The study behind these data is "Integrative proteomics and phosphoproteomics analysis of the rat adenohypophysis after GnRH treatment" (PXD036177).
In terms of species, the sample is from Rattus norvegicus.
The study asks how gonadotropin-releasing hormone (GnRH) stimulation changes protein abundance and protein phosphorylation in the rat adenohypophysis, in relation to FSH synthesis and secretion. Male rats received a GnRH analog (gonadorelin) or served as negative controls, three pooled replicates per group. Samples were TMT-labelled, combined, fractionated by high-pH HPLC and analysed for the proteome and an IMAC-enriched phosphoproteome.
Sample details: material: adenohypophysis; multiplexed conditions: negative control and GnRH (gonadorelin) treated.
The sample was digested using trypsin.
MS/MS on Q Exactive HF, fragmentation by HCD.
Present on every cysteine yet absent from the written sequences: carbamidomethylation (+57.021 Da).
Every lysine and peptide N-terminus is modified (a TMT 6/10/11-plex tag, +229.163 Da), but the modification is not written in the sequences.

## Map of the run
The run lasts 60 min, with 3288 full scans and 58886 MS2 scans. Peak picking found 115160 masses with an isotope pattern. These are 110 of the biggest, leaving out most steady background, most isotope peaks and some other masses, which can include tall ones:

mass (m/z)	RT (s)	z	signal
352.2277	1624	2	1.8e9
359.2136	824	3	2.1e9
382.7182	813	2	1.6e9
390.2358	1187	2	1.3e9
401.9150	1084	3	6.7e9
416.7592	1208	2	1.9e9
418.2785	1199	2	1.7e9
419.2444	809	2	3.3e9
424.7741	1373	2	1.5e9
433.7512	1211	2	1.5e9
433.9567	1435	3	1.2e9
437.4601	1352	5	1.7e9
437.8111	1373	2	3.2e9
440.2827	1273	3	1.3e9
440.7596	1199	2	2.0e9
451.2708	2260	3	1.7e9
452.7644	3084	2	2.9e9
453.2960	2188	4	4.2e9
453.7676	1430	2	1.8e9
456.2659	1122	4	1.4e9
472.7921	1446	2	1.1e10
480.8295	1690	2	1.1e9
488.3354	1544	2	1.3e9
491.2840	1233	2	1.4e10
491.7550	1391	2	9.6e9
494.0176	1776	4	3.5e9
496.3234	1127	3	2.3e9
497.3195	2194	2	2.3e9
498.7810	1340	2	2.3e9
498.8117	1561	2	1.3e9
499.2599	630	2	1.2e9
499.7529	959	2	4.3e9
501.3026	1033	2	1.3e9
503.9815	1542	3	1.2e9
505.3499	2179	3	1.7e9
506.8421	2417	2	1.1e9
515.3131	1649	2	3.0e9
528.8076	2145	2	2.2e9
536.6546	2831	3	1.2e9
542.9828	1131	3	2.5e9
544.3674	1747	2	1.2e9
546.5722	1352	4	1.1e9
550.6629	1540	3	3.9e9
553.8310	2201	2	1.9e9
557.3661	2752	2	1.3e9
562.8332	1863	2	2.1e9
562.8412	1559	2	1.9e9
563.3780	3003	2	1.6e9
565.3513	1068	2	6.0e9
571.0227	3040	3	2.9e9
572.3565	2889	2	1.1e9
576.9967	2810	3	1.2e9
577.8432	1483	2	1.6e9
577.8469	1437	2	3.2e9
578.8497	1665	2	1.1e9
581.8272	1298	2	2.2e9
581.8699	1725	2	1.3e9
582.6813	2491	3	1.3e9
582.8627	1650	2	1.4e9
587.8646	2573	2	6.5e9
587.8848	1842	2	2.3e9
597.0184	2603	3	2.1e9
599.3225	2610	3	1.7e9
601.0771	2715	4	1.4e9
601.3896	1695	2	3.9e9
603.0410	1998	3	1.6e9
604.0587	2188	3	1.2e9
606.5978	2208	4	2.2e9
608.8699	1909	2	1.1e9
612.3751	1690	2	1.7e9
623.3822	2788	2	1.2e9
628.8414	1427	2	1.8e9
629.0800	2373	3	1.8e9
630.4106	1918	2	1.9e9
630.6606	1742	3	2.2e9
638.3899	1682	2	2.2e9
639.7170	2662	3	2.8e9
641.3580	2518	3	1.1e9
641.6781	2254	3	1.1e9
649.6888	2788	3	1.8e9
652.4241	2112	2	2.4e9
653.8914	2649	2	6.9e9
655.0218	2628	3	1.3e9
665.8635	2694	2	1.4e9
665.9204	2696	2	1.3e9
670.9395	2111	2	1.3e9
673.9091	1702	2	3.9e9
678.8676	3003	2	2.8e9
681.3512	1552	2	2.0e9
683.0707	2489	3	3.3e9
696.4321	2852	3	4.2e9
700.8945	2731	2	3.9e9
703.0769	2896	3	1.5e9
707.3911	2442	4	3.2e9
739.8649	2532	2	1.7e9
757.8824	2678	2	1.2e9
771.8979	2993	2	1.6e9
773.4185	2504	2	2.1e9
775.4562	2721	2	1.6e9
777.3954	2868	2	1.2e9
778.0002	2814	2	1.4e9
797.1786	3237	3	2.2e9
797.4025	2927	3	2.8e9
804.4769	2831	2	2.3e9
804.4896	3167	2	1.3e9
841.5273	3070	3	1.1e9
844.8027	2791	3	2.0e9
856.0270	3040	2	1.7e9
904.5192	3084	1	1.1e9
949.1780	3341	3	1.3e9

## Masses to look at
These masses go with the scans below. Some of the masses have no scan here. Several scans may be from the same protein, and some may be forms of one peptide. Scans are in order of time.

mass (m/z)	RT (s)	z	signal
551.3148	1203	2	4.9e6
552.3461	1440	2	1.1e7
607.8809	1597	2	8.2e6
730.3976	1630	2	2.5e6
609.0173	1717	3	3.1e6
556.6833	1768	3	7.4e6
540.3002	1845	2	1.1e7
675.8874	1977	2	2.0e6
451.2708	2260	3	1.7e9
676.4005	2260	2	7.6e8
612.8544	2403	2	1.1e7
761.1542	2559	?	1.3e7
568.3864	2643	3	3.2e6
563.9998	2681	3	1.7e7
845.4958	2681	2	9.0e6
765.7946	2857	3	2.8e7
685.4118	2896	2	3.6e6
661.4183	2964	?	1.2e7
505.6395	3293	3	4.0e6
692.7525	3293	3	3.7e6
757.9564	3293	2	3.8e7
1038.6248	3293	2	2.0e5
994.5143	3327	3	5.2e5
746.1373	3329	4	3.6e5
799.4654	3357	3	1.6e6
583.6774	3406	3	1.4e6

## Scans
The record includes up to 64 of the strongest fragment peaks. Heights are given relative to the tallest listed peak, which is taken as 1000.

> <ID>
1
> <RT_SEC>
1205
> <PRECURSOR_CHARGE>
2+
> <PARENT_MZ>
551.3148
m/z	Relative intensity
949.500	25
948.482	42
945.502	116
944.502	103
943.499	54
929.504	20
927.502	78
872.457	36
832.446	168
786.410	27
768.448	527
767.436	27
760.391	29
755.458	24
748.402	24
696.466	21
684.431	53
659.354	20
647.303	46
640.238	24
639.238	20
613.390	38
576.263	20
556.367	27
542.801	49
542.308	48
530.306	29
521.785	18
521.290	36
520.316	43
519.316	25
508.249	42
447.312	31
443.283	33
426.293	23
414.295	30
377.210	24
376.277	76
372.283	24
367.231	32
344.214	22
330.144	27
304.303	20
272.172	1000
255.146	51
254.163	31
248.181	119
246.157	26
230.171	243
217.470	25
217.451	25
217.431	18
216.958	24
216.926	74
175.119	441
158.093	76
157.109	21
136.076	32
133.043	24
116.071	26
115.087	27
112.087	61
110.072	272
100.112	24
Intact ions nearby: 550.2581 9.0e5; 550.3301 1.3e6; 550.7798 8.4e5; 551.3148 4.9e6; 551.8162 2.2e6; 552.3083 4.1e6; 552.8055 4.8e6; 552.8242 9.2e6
Candidates: {"GGVLGAAGDR": "confident"}
From: Histone-lysine N-methyltransferase 2B (Kmt2b, A0A0G2K1E3)
Assignments: y1 at 175.119; y7 at 659.354; b2 at 344.214; b3 at 443.283; b4 at 556.367; b5 at 613.390; b6 at 684.431; b7 at 755.458; b9 at 927.502; y1-H2O at 157.109; y1-NH3 at 158.093; y3-NH3 at 330.144; p-H2O++ at 542.308; p-NH3++ at 542.801; imm. R-NH3 at 112.087; cleaved tag at 230.171

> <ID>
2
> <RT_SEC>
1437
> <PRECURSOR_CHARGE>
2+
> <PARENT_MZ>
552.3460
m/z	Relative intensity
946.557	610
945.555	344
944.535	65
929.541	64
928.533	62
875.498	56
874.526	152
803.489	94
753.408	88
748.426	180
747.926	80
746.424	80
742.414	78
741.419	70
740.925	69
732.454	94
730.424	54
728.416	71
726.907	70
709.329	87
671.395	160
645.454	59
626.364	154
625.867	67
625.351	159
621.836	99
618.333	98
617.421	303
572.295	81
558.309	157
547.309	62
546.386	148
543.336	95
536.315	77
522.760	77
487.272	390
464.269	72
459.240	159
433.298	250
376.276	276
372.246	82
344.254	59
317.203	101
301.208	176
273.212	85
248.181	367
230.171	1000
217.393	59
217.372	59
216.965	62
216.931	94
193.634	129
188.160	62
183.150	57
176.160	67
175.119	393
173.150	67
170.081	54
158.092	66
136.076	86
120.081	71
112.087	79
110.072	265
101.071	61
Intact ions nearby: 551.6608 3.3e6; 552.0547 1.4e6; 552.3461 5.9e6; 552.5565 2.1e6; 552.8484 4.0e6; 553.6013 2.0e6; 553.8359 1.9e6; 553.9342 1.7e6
Candidates: {"AADALGK": "confident"}
From: Stalled ribosome sensor GCN1 (Gcn1, F1LRI5)
Assignments: y1 at 376.276; y2 at 433.298; y3 at 546.386; y4 at 617.421; y5 at 732.454; y6 at 803.489; b1 at 301.208; b2 at 372.246; b3 at 487.272; b4 at 558.309; b5 at 671.395; b6 at 728.416; a1 at 273.212; a2 at 344.254; p-H2O++ at 543.336; cleaved tag at 230.171

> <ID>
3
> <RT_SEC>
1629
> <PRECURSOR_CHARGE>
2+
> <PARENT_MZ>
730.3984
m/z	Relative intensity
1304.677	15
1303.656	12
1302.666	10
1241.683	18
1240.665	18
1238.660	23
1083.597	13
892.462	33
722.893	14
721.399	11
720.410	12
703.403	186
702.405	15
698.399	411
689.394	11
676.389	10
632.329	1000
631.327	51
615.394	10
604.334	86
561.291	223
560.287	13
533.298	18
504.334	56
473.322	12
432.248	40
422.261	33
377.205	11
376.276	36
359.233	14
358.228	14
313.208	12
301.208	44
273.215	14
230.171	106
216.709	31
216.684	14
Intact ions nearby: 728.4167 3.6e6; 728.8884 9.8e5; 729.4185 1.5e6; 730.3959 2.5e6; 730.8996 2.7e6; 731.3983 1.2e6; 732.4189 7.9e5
Candidates: {"M[Oxidation]YSLTDQK": "likely"}
From: Stalled ribosome sensor GCN1 (Gcn1, F1LRI5), if the peptide is right
Assignments: y1 at 376.276; y2 at 504.334; y4 at 720.410; y7 at 1083.597; b1 at 377.205; y4-H2O at 702.405; y7-H2O++ at 533.298; b4-CH4SO at 676.389; b6-CH4SO at 892.462; p-CH4SO++ at 698.399; cleaved tag at 230.171

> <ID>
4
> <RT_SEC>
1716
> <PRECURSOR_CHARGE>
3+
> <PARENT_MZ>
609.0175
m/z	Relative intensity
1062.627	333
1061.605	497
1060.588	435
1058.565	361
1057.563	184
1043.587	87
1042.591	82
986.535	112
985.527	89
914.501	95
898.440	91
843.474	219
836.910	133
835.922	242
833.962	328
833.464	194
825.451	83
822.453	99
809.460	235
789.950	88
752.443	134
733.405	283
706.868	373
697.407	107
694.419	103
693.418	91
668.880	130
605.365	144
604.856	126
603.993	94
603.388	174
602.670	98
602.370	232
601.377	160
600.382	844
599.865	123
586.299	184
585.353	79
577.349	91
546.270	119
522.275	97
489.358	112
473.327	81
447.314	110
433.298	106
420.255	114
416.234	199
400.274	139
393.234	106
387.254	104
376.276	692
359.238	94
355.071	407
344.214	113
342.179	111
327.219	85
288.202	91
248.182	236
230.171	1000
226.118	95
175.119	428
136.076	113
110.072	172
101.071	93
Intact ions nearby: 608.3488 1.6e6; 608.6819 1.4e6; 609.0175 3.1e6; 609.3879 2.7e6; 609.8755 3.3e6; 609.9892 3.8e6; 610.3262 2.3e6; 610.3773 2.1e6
Candidates: {"AVPRGEAAGAVQELAR with an M+1 precursor": "confident"}
From: ProSAAS (Pcsk1n, Q9QXU9)
Assignments: y1 at 175.119; y3 at 359.238; y8 at 843.474; y9 at 914.501; y10 at 985.527; y12++ at 586.299; b2 at 400.274; b4++ at 327.219; b6++ at 420.255; b11++ at 604.856; b12++ at 668.880; b13++ at 733.405; b14++ at 789.950; b15++ at 825.451; y6-H2O at 697.407; b5-NH3 at 693.418; b6-NH3 at 822.453; p-H2O+++ at 602.670; imm. Q at 101.071; cleaved tag at 230.171; b5-NH3 isotope at 694.419; y10 isotope at 986.535

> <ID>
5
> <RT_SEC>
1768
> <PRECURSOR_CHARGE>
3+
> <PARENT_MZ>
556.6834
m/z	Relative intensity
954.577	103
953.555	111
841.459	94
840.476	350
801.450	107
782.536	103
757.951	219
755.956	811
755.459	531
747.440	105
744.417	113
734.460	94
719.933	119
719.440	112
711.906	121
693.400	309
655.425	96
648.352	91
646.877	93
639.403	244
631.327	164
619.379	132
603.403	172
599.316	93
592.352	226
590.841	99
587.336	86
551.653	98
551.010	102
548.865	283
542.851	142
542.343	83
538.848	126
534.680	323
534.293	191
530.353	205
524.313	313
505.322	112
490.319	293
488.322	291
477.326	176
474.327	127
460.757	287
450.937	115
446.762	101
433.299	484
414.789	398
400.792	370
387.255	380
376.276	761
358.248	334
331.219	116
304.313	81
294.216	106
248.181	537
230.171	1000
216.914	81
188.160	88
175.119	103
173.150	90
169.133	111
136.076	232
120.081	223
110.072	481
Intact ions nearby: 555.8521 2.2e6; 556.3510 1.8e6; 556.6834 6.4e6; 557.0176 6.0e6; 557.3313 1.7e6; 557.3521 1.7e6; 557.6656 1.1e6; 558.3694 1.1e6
Candidates: {"KQIFTSEK": "confident"}
From: Stalled ribosome sensor GCN1 (Gcn1, F1LRI5)
Assignments: y1 at 376.276; y2 at 505.322; y3 at 592.352; y4 at 693.400; y5 at 840.476; y6 at 953.555; b1++ at 294.216; b2++ at 358.248; b3++ at 414.789; b4++ at 488.322; b5++ at 538.848; b7++ at 646.877; p-NH3+++ at 551.010; imm. F at 120.081; cleaved tag at 230.171

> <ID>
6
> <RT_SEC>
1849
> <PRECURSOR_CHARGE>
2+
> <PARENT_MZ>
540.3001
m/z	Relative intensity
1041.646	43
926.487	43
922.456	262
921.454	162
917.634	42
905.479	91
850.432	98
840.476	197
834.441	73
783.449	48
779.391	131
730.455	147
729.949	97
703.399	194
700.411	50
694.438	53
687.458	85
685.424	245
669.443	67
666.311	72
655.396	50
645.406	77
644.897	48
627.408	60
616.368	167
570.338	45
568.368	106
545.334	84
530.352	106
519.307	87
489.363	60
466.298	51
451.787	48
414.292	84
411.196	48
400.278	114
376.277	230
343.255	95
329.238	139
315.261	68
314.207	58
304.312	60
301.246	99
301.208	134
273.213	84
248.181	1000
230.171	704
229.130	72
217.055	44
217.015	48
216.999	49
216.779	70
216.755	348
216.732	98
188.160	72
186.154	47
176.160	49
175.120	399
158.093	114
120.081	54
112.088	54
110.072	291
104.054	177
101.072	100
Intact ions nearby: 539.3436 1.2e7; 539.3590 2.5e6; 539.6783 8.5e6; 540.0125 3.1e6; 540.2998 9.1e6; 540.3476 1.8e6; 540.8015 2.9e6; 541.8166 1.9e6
Candidates: {"ALMASMAR": "confident"}
From: Melanoma-associated antigen D1 (Maged2, A0A0G2K8U1)
Assignments: y1 at 175.120; y6 at 666.311; y7 at 779.391; b1 at 301.208; b2 at 414.292; b3 at 545.334; b4 at 616.368; b5 at 703.399; b6 at 834.441; b7 at 905.479; y1-NH3 at 158.093; y2-NH3 at 229.130; a1 at 273.213; imm. M at 104.054; imm. R-NH3 at 112.088; cleaved tag at 230.171

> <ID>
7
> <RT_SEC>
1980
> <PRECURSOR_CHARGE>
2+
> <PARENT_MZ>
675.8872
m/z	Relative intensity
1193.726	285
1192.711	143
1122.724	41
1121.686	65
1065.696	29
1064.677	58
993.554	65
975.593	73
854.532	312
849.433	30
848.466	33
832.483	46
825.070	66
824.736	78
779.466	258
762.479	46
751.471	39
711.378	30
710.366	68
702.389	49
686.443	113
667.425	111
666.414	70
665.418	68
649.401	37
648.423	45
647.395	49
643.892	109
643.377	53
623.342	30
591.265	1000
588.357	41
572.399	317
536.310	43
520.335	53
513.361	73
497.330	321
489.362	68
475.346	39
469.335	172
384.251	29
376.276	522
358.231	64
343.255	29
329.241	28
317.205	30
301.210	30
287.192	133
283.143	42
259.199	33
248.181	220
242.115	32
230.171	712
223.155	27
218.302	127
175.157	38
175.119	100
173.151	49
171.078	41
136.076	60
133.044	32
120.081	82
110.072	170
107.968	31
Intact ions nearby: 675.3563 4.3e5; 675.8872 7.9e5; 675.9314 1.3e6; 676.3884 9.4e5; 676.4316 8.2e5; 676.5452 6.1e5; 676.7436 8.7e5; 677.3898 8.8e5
Candidates: {"QCALCLK": "probable"}
From: Histone-lysine N-methyltransferase 2B (Kmt2b, A0A0G2K1E3)
Assignments: y1 at 376.276; y2 at 489.362; y3 at 649.401; y4 at 762.479; y6 at 993.554; b1 at 358.231; b4 at 702.389; imm. C(cam) at 133.044; cleaved tag at 230.171

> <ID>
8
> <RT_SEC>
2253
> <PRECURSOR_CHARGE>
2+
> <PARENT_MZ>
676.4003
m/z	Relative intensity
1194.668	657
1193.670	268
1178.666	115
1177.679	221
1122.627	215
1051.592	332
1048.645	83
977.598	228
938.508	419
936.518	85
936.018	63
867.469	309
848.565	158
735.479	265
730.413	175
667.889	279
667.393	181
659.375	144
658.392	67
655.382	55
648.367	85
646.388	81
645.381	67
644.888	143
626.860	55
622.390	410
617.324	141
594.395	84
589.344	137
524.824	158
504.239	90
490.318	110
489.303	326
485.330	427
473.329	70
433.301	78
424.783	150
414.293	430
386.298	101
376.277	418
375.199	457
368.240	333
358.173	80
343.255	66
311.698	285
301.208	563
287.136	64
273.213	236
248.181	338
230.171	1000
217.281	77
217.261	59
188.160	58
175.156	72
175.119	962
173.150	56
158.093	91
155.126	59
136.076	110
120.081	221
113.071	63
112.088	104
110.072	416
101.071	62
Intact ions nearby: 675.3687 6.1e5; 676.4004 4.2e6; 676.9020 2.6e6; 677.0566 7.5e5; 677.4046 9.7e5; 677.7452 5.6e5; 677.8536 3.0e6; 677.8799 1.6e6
Candidates: {"ALAHLLEAER": "confident"}
From: ProSAAS (Pcsk1n, Q9QXU9)
Assignments: y1 at 175.119; y3 at 375.199; y4 at 504.239; y5 at 617.324; y6 at 730.413; y7 at 867.469; y8 at 938.508; y9 at 1051.592; b1 at 301.208; b2 at 414.293; b3 at 485.330; b4 at 622.390; b5 at 735.479; b5++ at 368.240; b6 at 848.565; b6++ at 424.783; b7 at 977.598; b7++ at 489.303; b8 at 1048.645; b8++ at 524.824; b9 at 1177.679; b9++ at 589.344; y1-NH3 at 158.093; y2-NH3 at 287.136; y3-NH3 at 358.173; a1 at 273.213; a2 at 386.298; a4 at 594.395; p-H2O++ at 667.393; p-NH3++ at 667.889; imm. H at 110.072; imm. R-NH3 at 112.088; cleaved tag at 230.171

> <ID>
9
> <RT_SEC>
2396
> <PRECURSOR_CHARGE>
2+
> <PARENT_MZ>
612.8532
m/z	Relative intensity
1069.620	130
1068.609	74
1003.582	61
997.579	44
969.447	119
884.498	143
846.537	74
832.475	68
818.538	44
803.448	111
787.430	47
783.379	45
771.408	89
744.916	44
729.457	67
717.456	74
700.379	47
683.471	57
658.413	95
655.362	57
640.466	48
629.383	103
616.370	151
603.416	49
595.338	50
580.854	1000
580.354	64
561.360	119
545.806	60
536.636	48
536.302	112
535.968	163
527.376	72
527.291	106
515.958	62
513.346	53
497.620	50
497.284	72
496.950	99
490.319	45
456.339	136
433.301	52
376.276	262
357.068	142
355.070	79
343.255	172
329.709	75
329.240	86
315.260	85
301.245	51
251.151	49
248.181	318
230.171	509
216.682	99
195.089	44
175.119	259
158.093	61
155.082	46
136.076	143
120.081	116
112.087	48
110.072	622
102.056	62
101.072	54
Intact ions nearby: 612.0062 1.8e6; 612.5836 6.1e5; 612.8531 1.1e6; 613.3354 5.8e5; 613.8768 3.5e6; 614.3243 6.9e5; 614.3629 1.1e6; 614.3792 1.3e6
Candidates: {"VLAGLYM[Oxidation]GR": "probable"}
From: Stalled ribosome sensor GCN1 (Gcn1, F1LRI5)
Assignments: y1 at 175.119; y7 at 783.379; b1 at 329.240; b5 at 683.471; b6 at 846.537; y1-NH3 at 158.093; y8-CH4SO at 832.475; a1 at 301.245; a6 at 818.538; p-CH4SO++ at 580.854; imm. R-NH3 at 112.087; imm. Y at 136.076; cleaved tag at 230.171

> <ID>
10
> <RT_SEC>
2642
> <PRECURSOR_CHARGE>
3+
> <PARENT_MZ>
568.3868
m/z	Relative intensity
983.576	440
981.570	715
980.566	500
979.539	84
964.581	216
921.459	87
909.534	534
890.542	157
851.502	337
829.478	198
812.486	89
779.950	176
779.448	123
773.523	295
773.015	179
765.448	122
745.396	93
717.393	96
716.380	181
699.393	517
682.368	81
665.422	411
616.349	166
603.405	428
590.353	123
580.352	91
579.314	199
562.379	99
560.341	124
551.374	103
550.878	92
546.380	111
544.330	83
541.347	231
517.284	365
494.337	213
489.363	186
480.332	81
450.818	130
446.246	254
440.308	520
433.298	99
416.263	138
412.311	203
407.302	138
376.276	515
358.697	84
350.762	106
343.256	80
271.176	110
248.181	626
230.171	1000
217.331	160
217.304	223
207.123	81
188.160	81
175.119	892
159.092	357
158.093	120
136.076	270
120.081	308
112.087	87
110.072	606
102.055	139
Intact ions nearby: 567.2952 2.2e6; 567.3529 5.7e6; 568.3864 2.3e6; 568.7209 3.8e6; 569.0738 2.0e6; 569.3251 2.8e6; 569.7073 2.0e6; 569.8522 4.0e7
Candidates: {"KLLSSLGGIK": "probable"}
From: Stalled ribosome sensor GCN1 (Gcn1, F1LRI5)
Assignments: y1 at 376.276; y2 at 489.363; y3 at 546.380; y4 at 603.405; y7 at 890.542; b2++ at 350.762; b3++ at 407.302; b4++ at 450.818; b5++ at 494.337; b6++ at 550.878; p-H2O+++ at 562.379; cleaved tag at 230.171

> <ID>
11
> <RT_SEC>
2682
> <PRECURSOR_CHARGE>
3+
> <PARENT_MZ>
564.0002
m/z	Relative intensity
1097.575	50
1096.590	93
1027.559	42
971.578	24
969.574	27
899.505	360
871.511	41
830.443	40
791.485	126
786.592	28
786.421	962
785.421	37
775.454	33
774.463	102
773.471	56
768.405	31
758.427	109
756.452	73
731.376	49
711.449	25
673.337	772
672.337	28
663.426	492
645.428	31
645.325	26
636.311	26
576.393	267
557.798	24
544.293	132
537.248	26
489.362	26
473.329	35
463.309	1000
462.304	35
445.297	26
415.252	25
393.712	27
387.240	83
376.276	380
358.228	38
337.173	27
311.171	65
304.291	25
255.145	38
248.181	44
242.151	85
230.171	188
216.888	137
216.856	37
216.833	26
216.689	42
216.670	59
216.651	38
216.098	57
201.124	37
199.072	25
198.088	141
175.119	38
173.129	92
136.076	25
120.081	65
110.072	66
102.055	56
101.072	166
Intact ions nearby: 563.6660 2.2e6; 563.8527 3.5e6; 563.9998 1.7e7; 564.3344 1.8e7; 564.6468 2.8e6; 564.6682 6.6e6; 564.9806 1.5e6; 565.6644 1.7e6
Candidates: {"QGEELLQSLSK": "confident"}
From: Stalled ribosome sensor GCN1 (Gcn1, F1LRI5)
Assignments: y1 at 376.276; y2 at 463.309; y3 at 576.393; y4 at 663.426; y5 at 791.485; b1 at 358.228; b2 at 415.252; b3 at 544.293; b4 at 673.337; b5 at 786.421; b6 at 899.505; b7 at 1027.559; y2-H2O at 445.297; y5-H2O at 773.471; y5-NH3 at 774.463; y5-H2O++ at 387.240; b5-H2O at 768.405; b8-H2O at 1096.590; b8-NH3 at 1097.575; a5 at 758.427; a6 at 871.511; int(SL-CO) at 173.129; int(QS-H2O) at 198.088; int(SL) at 201.124; int(QS) at 216.098; int(LQ) at 242.151; imm. Q at 101.072; imm. E at 102.055; cleaved tag at 230.171
Apparently also in the isolation window: SDIGEVILVGGM[Oxidation]TR (3+, m/z 564.65): y1 at 175.119; y5 at 537.248; y6 at 636.311; b5 at 731.376; b6 at 830.443

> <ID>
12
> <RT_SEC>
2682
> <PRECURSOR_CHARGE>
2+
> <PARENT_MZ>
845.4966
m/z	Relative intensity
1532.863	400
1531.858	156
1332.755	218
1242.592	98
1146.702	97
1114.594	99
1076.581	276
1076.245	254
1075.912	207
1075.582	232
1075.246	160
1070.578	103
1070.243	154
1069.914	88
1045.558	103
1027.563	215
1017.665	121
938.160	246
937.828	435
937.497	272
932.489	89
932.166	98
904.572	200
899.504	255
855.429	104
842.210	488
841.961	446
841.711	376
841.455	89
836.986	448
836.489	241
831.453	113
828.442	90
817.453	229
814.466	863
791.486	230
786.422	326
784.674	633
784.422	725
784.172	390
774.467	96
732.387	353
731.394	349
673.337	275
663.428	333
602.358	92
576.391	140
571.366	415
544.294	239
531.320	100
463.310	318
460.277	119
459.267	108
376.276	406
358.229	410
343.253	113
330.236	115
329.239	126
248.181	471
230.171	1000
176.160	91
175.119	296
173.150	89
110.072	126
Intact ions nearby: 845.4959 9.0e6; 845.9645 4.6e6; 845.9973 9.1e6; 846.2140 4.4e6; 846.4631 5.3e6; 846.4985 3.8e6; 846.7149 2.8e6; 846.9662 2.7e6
Same neutral mass as scan 11, at another charge and at about the same time. Shared peaks include that scan's b5, b6, b7, y1, y2, y3, y4 and y5.
Candidates: {"QGEELLQSLSK": "confident"}
From: Stalled ribosome sensor GCN1 (Gcn1, F1LRI5)
Assignments: y1 at 376.276; y2 at 463.310; y3 at 576.391; y4 at 663.428; y5 at 791.486; y6 at 904.572; y7 at 1017.665; y8 at 1146.702; y10 at 1332.755; b1 at 358.229; b3 at 544.294; b4 at 673.337; b5 at 786.422; b6 at 899.504; b7 at 1027.563; b8 at 1114.594; y5-NH3 at 774.467; a1 at 330.236; p-H2O++ at 836.489; p-NH3++ at 836.986; cleaved tag at 230.171

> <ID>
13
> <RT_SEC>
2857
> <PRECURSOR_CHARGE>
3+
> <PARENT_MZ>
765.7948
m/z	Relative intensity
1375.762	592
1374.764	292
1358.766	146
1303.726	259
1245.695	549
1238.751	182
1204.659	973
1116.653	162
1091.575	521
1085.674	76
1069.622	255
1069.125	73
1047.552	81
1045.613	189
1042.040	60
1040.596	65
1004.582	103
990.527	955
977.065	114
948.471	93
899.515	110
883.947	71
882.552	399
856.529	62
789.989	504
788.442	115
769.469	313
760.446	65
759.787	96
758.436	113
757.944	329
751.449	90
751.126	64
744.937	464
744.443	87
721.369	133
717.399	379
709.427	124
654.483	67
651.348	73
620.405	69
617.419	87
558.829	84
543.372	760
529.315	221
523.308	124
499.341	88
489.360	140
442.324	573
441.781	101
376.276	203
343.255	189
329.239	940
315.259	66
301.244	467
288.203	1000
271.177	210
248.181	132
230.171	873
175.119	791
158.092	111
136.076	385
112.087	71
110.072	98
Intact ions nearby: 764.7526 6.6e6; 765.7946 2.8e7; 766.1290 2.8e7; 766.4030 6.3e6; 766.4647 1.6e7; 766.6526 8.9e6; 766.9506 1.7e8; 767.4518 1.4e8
Candidates: {"LTSADALRPSVVSITGPLIR": "probable"}
From: Stalled ribosome sensor GCN1 (Gcn1, F1LRI5)
Assignments: y1 at 175.119; y2 at 288.203; y8 at 856.529; y12 at 1238.751; y15++ at 789.989; y19++ at 977.065; b1 at 343.255; b5 at 717.399; b6 at 788.442; b8++ at 529.315; b16++ at 899.515; b18++ at 1004.582; y1-NH3 at 158.092; y2-NH3 at 271.177; b8-NH3 at 1040.596; a1 at 315.259; a6 at 760.446; p-H2O+++ at 759.787; imm. R-NH3 at 112.087; cleaved tag at 230.171

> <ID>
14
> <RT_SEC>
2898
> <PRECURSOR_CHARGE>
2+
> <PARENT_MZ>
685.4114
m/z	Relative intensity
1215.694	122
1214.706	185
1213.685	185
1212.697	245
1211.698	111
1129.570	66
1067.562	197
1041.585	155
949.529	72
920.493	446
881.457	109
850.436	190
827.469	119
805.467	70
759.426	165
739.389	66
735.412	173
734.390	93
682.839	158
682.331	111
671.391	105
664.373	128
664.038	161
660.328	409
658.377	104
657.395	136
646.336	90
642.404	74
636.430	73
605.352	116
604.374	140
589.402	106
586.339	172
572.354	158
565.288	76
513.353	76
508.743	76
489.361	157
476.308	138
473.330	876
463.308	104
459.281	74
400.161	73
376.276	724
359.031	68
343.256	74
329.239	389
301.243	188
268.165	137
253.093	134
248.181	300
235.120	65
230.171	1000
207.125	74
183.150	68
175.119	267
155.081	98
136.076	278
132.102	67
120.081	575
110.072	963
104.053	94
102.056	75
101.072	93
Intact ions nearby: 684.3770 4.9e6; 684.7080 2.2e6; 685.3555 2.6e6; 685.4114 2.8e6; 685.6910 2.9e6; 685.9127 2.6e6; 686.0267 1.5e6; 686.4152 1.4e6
Candidates: {"VFEEFLK": "confident"}
From: Stalled ribosome sensor GCN1 (Gcn1, F1LRI5)
Assignments: y1 at 376.276; y2 at 489.361; y3 at 636.430; y6 at 1041.585; b1 at 329.239; b2 at 476.308; b3 at 605.352; b4 at 734.390; b5 at 881.457; a1 at 301.243; imm. E at 102.056; imm. F at 120.081; cleaved tag at 230.171

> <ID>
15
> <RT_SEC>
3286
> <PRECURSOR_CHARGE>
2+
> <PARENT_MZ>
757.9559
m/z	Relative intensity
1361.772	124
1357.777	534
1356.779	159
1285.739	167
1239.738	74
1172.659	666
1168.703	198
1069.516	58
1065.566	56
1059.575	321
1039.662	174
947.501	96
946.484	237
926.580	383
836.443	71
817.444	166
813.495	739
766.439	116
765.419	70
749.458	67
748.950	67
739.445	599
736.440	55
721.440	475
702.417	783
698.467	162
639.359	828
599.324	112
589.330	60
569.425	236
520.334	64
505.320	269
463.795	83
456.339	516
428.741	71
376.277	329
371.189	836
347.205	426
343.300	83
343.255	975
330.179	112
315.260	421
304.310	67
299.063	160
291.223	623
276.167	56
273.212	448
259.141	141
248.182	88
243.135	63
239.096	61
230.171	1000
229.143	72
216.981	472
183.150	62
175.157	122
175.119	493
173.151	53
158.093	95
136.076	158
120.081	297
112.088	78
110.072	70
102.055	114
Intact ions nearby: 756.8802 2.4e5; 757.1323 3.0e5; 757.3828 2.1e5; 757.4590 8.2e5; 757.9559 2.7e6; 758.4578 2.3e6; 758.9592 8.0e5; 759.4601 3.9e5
Candidates: {"IIIEDLLEATR": "confident"}
From: Stalled ribosome sensor GCN1 (Gcn1, F1LRI5)
Assignments: y1 at 175.119; y2 at 276.167; y3 at 347.205; y5 at 589.330; y6 at 702.417; y7 at 817.444; y8 at 946.484; y9 at 1059.575; y10 at 1172.659; b1 at 343.255; b2 at 456.339; b3 at 569.425; b4 at 698.467; b5 at 813.495; b6 at 926.580; b7 at 1039.662; b8 at 1168.703; b9 at 1239.738; y1-NH3 at 158.093; y2-NH3 at 259.141; y3-NH3 at 330.179; a1 at 315.260; p-H2O++ at 748.950; int(IE) at 243.135; imm. E at 102.055; imm. R-NH3 at 112.088; cleaved tag at 230.171; p-H2O++ isotope at 749.458

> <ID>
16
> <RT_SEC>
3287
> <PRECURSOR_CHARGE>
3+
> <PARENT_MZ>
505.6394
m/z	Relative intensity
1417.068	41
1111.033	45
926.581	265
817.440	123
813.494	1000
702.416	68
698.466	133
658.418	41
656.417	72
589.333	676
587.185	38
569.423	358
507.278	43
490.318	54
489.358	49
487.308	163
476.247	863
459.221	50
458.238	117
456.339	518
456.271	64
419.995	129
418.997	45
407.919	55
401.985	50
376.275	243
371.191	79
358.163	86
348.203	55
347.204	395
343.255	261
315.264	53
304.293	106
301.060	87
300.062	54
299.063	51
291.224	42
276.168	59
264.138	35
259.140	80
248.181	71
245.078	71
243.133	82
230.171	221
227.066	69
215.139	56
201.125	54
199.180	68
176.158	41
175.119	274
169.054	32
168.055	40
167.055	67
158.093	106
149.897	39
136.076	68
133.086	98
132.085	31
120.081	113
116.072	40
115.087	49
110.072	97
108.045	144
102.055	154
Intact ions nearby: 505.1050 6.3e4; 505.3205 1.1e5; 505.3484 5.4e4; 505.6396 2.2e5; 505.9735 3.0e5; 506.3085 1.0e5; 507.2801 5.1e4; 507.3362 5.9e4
Same neutral mass as scan 15, at another charge and at about the same time. Recurring here: scan 15's b5, b6, y1, y2, y3, y5, y6 and y7.
Candidates: {"IIIEDLLEATR": "confident"}
From: Stalled ribosome sensor GCN1 (Gcn1, F1LRI5)
Assignments: y1 at 175.119; y2 at 276.168; y3 at 347.204; y4 at 476.247; y5 at 589.333; y6 at 702.416; y7 at 817.440; b1 at 343.255; b2 at 456.339; b3 at 569.423; b4 at 698.466; b5 at 813.494; b6 at 926.581; y1-NH3 at 158.093; y2-NH3 at 259.140; y4-H2O at 458.238; y4-NH3 at 459.221; a1 at 315.264; int(IE-CO) at 215.139; int(ED-H2O) at 227.066; int(IE) at 243.133; int(ED) at 245.078; int(IED) at 358.163; imm. E at 102.055; cleaved tag at 230.171

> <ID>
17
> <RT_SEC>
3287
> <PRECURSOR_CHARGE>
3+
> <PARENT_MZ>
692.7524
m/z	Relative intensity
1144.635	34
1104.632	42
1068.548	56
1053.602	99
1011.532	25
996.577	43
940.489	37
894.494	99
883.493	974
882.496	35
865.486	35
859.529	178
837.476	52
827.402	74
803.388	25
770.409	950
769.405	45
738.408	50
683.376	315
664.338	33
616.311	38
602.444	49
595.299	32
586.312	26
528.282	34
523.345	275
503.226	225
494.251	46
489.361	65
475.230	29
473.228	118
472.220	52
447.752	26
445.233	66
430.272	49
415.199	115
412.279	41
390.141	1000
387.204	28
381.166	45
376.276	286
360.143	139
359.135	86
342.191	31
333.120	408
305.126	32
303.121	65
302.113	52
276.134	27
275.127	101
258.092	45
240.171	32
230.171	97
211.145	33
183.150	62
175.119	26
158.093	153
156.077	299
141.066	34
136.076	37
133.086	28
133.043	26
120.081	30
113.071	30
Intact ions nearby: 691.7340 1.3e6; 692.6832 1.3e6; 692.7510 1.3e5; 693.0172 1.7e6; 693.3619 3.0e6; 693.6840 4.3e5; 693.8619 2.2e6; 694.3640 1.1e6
Candidates: {"FTPYVGPIIPCILK": "probable"}
From: Stalled ribosome sensor GCN1 (Gcn1, F1LRI5)
Assignments: y1 at 376.276; y2 at 489.361; y3 at 602.444; y5 at 859.529; y5++ at 430.272; b4 at 738.408; b5 at 837.476; b6 at 894.494; b8 at 1104.632; imm. F at 120.081; imm. C(cam) at 133.043; imm. Y at 136.076; cleaved tag at 230.171

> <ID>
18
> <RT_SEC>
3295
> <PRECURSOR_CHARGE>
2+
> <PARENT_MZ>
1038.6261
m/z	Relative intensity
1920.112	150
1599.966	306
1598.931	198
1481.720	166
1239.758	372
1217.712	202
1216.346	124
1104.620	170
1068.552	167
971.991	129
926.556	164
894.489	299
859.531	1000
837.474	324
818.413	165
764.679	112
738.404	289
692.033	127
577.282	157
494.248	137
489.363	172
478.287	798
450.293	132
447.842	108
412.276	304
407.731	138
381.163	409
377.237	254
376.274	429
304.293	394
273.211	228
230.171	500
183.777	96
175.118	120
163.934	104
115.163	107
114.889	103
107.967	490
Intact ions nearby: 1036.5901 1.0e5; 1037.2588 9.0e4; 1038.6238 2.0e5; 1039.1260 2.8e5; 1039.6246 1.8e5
The same neutral mass as scan 17, at another charge and at about the same time. The peaks in common include scan 17's b4, b5, b6, b8, y1, y2 and y5.
Candidates: {"FTPYVGPIIPCILK": "confident"}
From: Stalled ribosome sensor GCN1 (Gcn1, F1LRI5)
Assignments: y1 at 376.274; y2 at 489.363; y5 at 859.531; y9 at 1239.758; y12 at 1598.931; b1 at 377.237; b2 at 478.287; b4 at 738.404; b5 at 837.474; b6 at 894.489; b8 at 1104.620; b9 at 1217.712; a2 at 450.293; cleaved tag at 230.171

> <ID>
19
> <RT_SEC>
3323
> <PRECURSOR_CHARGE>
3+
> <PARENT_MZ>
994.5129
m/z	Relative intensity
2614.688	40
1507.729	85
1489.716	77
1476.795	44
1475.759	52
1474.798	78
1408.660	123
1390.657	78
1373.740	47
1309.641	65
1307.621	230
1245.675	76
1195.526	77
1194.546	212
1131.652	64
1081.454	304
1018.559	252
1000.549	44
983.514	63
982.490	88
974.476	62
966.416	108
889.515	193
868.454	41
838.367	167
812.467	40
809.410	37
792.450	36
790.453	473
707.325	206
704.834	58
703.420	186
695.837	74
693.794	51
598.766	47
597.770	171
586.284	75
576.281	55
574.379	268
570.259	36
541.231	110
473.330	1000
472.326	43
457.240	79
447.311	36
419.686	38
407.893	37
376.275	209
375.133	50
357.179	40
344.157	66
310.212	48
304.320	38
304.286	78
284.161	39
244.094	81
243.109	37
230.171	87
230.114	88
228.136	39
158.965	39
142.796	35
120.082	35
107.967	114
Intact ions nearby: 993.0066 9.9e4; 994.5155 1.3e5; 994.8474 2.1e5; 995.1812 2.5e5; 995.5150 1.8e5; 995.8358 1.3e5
Candidates: {"DSGSMMQDLLTVTQNLEVSETPK": "confident"}
From: Melanoma-associated antigen D1 (Maged2, A0A0G2K8U1)
Assignments: y1 at 376.275; y2 at 473.330; y3 at 574.379; y4 at 703.420; y5 at 790.453; y6 at 889.515; y7 at 1018.559; y8 at 1131.652; y9 at 1245.675; y10 at 1373.740; y11 at 1474.798; b4 at 576.281; b5 at 707.325; b6 at 838.367; b7 at 966.416; b8 at 1081.454; b9 at 1194.546; b10 at 1307.621; b11 at 1408.660; b12 at 1507.729; y7-H2O at 1000.549; b11-H2O at 1390.657; b12-H2O at 1489.716; int(NL) at 228.136; int(TQ) at 230.114; int(QN) at 243.109; int(QD) at 244.094; int(TQN) at 344.157; int(QDL) at 357.179; int(MQD) at 375.133; int(TQNL) at 457.240; cleaved tag at 230.171

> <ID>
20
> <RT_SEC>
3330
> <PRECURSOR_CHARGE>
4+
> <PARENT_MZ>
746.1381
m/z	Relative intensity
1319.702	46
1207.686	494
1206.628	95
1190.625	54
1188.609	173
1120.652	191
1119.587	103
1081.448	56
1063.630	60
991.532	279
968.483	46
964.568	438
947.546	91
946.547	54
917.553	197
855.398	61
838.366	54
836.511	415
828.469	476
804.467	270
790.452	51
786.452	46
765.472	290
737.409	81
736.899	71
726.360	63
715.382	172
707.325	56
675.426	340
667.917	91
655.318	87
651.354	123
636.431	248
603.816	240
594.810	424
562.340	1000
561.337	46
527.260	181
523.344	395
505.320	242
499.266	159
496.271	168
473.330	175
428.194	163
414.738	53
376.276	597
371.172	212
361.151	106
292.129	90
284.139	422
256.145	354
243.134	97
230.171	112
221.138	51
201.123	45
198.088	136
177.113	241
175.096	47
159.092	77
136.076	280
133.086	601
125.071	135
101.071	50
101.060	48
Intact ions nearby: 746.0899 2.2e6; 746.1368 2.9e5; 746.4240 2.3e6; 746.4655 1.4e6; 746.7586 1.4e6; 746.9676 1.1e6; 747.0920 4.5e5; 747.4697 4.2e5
Same neutral mass as scan 19, in a different charge state and at about the same time. Recurring here: that scan's b5, b6, b8, y1, y2 and y5.
Candidates: {"DSGSMMQDLLTVTQNLEVSETPK": "probable"}
From: Melanoma-associated antigen D1 (Maged2, A0A0G2K8U1)
Assignments: y1 at 376.276; y2 at 473.330; y5 at 790.452; b5 at 707.325; b6 at 838.366; b8 at 1081.448; imm. Q at 101.071; cleaved tag at 230.171
Apparently also in the isolation window: QVEELYQSLLELGEK (3+, m/z 746.09): y2 at 505.320; y3 at 562.340; y4 at 675.426; b4 at 715.382; y5 at 804.467; b5 at 828.469; y6 at 917.553; b6 at 991.532; b7 at 1119.587; b8 at 1206.628; b9 at 1319.702

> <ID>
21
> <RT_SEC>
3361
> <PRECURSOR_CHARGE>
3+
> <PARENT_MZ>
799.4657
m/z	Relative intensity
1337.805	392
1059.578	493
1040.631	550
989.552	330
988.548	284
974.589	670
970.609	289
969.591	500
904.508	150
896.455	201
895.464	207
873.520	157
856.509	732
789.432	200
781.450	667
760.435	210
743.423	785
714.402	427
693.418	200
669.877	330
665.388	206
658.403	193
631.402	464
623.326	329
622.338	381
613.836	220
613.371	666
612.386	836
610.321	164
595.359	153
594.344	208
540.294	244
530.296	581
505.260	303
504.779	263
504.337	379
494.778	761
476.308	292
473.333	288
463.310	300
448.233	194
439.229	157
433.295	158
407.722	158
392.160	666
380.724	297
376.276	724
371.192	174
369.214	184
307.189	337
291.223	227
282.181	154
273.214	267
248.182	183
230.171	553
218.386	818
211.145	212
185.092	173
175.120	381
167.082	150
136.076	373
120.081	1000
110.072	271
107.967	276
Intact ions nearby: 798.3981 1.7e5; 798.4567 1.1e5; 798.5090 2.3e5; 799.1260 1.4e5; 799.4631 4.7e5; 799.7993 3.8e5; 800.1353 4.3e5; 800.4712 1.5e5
Candidates: {"FVHFIDAPSLALIMPIVQR": "confident"}
From: Stalled ribosome sensor GCN1 (Gcn1, F1LRI5)
Assignments: y1 at 175.120; y5 at 612.386; y6 at 743.423; y7 at 856.509; y8 at 969.591; y9 at 1040.631; y12 at 1337.805; b2 at 476.308; b3 at 613.371; b3++ at 307.189; b4 at 760.435; b4++ at 380.724; b5 at 873.520; b6 at 988.548; b6++ at 494.778; b7 at 1059.578; b7++ at 530.296; b9++ at 622.338; b11++ at 714.402; b3-H2O at 595.359; b10-H2O++ at 669.877; int(PS-H2O) at 167.082; int(PS) at 185.092; int(PI) at 211.145; int(APSL) at 369.214; imm. H at 110.072; imm. F at 120.081; cleaved tag at 230.171; b6 isotope at 989.552

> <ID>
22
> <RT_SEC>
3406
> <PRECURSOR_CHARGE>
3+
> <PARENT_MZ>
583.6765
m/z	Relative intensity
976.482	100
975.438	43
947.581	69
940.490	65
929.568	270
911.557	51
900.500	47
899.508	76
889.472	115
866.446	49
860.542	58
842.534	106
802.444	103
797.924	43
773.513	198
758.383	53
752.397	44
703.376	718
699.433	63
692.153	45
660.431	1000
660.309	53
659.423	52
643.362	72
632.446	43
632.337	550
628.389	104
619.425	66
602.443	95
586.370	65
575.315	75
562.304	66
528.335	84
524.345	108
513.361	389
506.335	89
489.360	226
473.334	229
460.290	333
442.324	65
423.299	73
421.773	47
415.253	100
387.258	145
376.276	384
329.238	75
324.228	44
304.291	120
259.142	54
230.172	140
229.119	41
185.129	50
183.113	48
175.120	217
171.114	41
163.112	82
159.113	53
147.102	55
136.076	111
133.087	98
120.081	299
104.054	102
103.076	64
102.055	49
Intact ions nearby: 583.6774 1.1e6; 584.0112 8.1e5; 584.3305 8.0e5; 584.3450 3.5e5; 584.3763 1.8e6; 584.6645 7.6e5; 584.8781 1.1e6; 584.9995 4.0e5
Candidates: {"VLAFLSSVAGDALTR": "confident"}
From: Stalled ribosome sensor GCN1 (Gcn1, F1LRI5)
Assignments: y1 at 175.120; y4 at 460.290; y5 at 575.315; y6 at 632.337; y7 at 703.376; y8 at 802.444; y9 at 889.472; b1 at 329.238; b2 at 442.324; b3 at 513.361; b4 at 660.431; b5 at 773.513; b6 at 860.542; b7 at 947.581; y2-NH3 at 259.142; b6-H2O at 842.534; b7-H2O at 929.568; int(VA) at 171.114; int(LA) at 185.129; imm. F at 120.081; cleaved tag at 230.172

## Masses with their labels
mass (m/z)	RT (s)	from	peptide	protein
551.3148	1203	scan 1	GGVLGAAGDR	Kmt2b
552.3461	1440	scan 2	AADALGK	Gcn1
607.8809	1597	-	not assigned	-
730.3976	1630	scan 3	M[Oxidation]YSLTDQK (uncertain)	Gcn1, if the peptide is right
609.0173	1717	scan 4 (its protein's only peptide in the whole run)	AVPRGEAAGAVQELAR with an M+1 precursor	Pcsk1n (rests on one peptide)
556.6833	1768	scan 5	KQIFTSEK	Gcn1
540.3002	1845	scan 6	ALMASMAR	Maged2
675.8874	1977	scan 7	QCALCLK	Kmt2b
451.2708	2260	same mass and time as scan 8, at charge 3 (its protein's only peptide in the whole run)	ALAHLLEAER	Pcsk1n (rests on one peptide)
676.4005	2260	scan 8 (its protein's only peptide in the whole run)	ALAHLLEAER	Pcsk1n (rests on one peptide)
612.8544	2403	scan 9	VLAGLYM[Oxidation]GR	Gcn1
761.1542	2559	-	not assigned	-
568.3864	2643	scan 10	KLLSSLGGIK	Gcn1
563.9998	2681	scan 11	QGEELLQSLSK	Gcn1
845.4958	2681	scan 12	QGEELLQSLSK	Gcn1
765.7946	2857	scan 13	LTSADALRPSVVSITGPLIR	Gcn1
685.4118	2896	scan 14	VFEEFLK	Gcn1
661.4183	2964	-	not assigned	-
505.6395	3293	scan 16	IIIEDLLEATR	Gcn1
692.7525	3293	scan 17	FTPYVGPIIPCILK	Gcn1
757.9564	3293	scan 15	IIIEDLLEATR	Gcn1
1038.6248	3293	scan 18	FTPYVGPIIPCILK	Gcn1
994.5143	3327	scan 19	DSGSMMQDLLTVTQNLEVSETPK	Maged2
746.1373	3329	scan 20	DSGSMMQDLLTVTQNLEVSETPK	Maged2
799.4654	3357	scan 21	FVHFIDAPSLALIMPIVQR	Gcn1
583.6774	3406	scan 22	VLAFLSSVAGDALTR	Gcn1

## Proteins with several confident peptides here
- Scans 1 and 7: 2 peptides of Histone-lysine N-methyltransferase 2B (Kmt2b, A0A0G2K1E3). These scans cover residues 1579-1585 and 2089-2098 of its 2714 residues.
- Scans 2, 5, 9, 10, 11, 12, 13, 14, 15, 16, 17, 18, 21 and 22: 11 peptides of Stalled ribosome sensor GCN1 (Gcn1, F1LRI5). These scans cover residues 522-529, 590-599, 1298-1304, 1604-1622, 1771-1784, 1885-1893, 2093-2107, 2151-2161, 2293-2312, 2367-2373 and 2624-2634 of its 2671 residues. Scan 3 may belong here too.
- Scans 4 and 8: 2 peptides of ProSAAS (Pcsk1n, Q9QXU9). These scans cover residues 62-87 of its 260 residues.
- Scans 6, 19 and 20: 2 peptides of Melanoma-associated antigen D1 (Maged2, A0A0G2K8U1). These scans cover residues 22-44 and 208-215 of its 618 residues.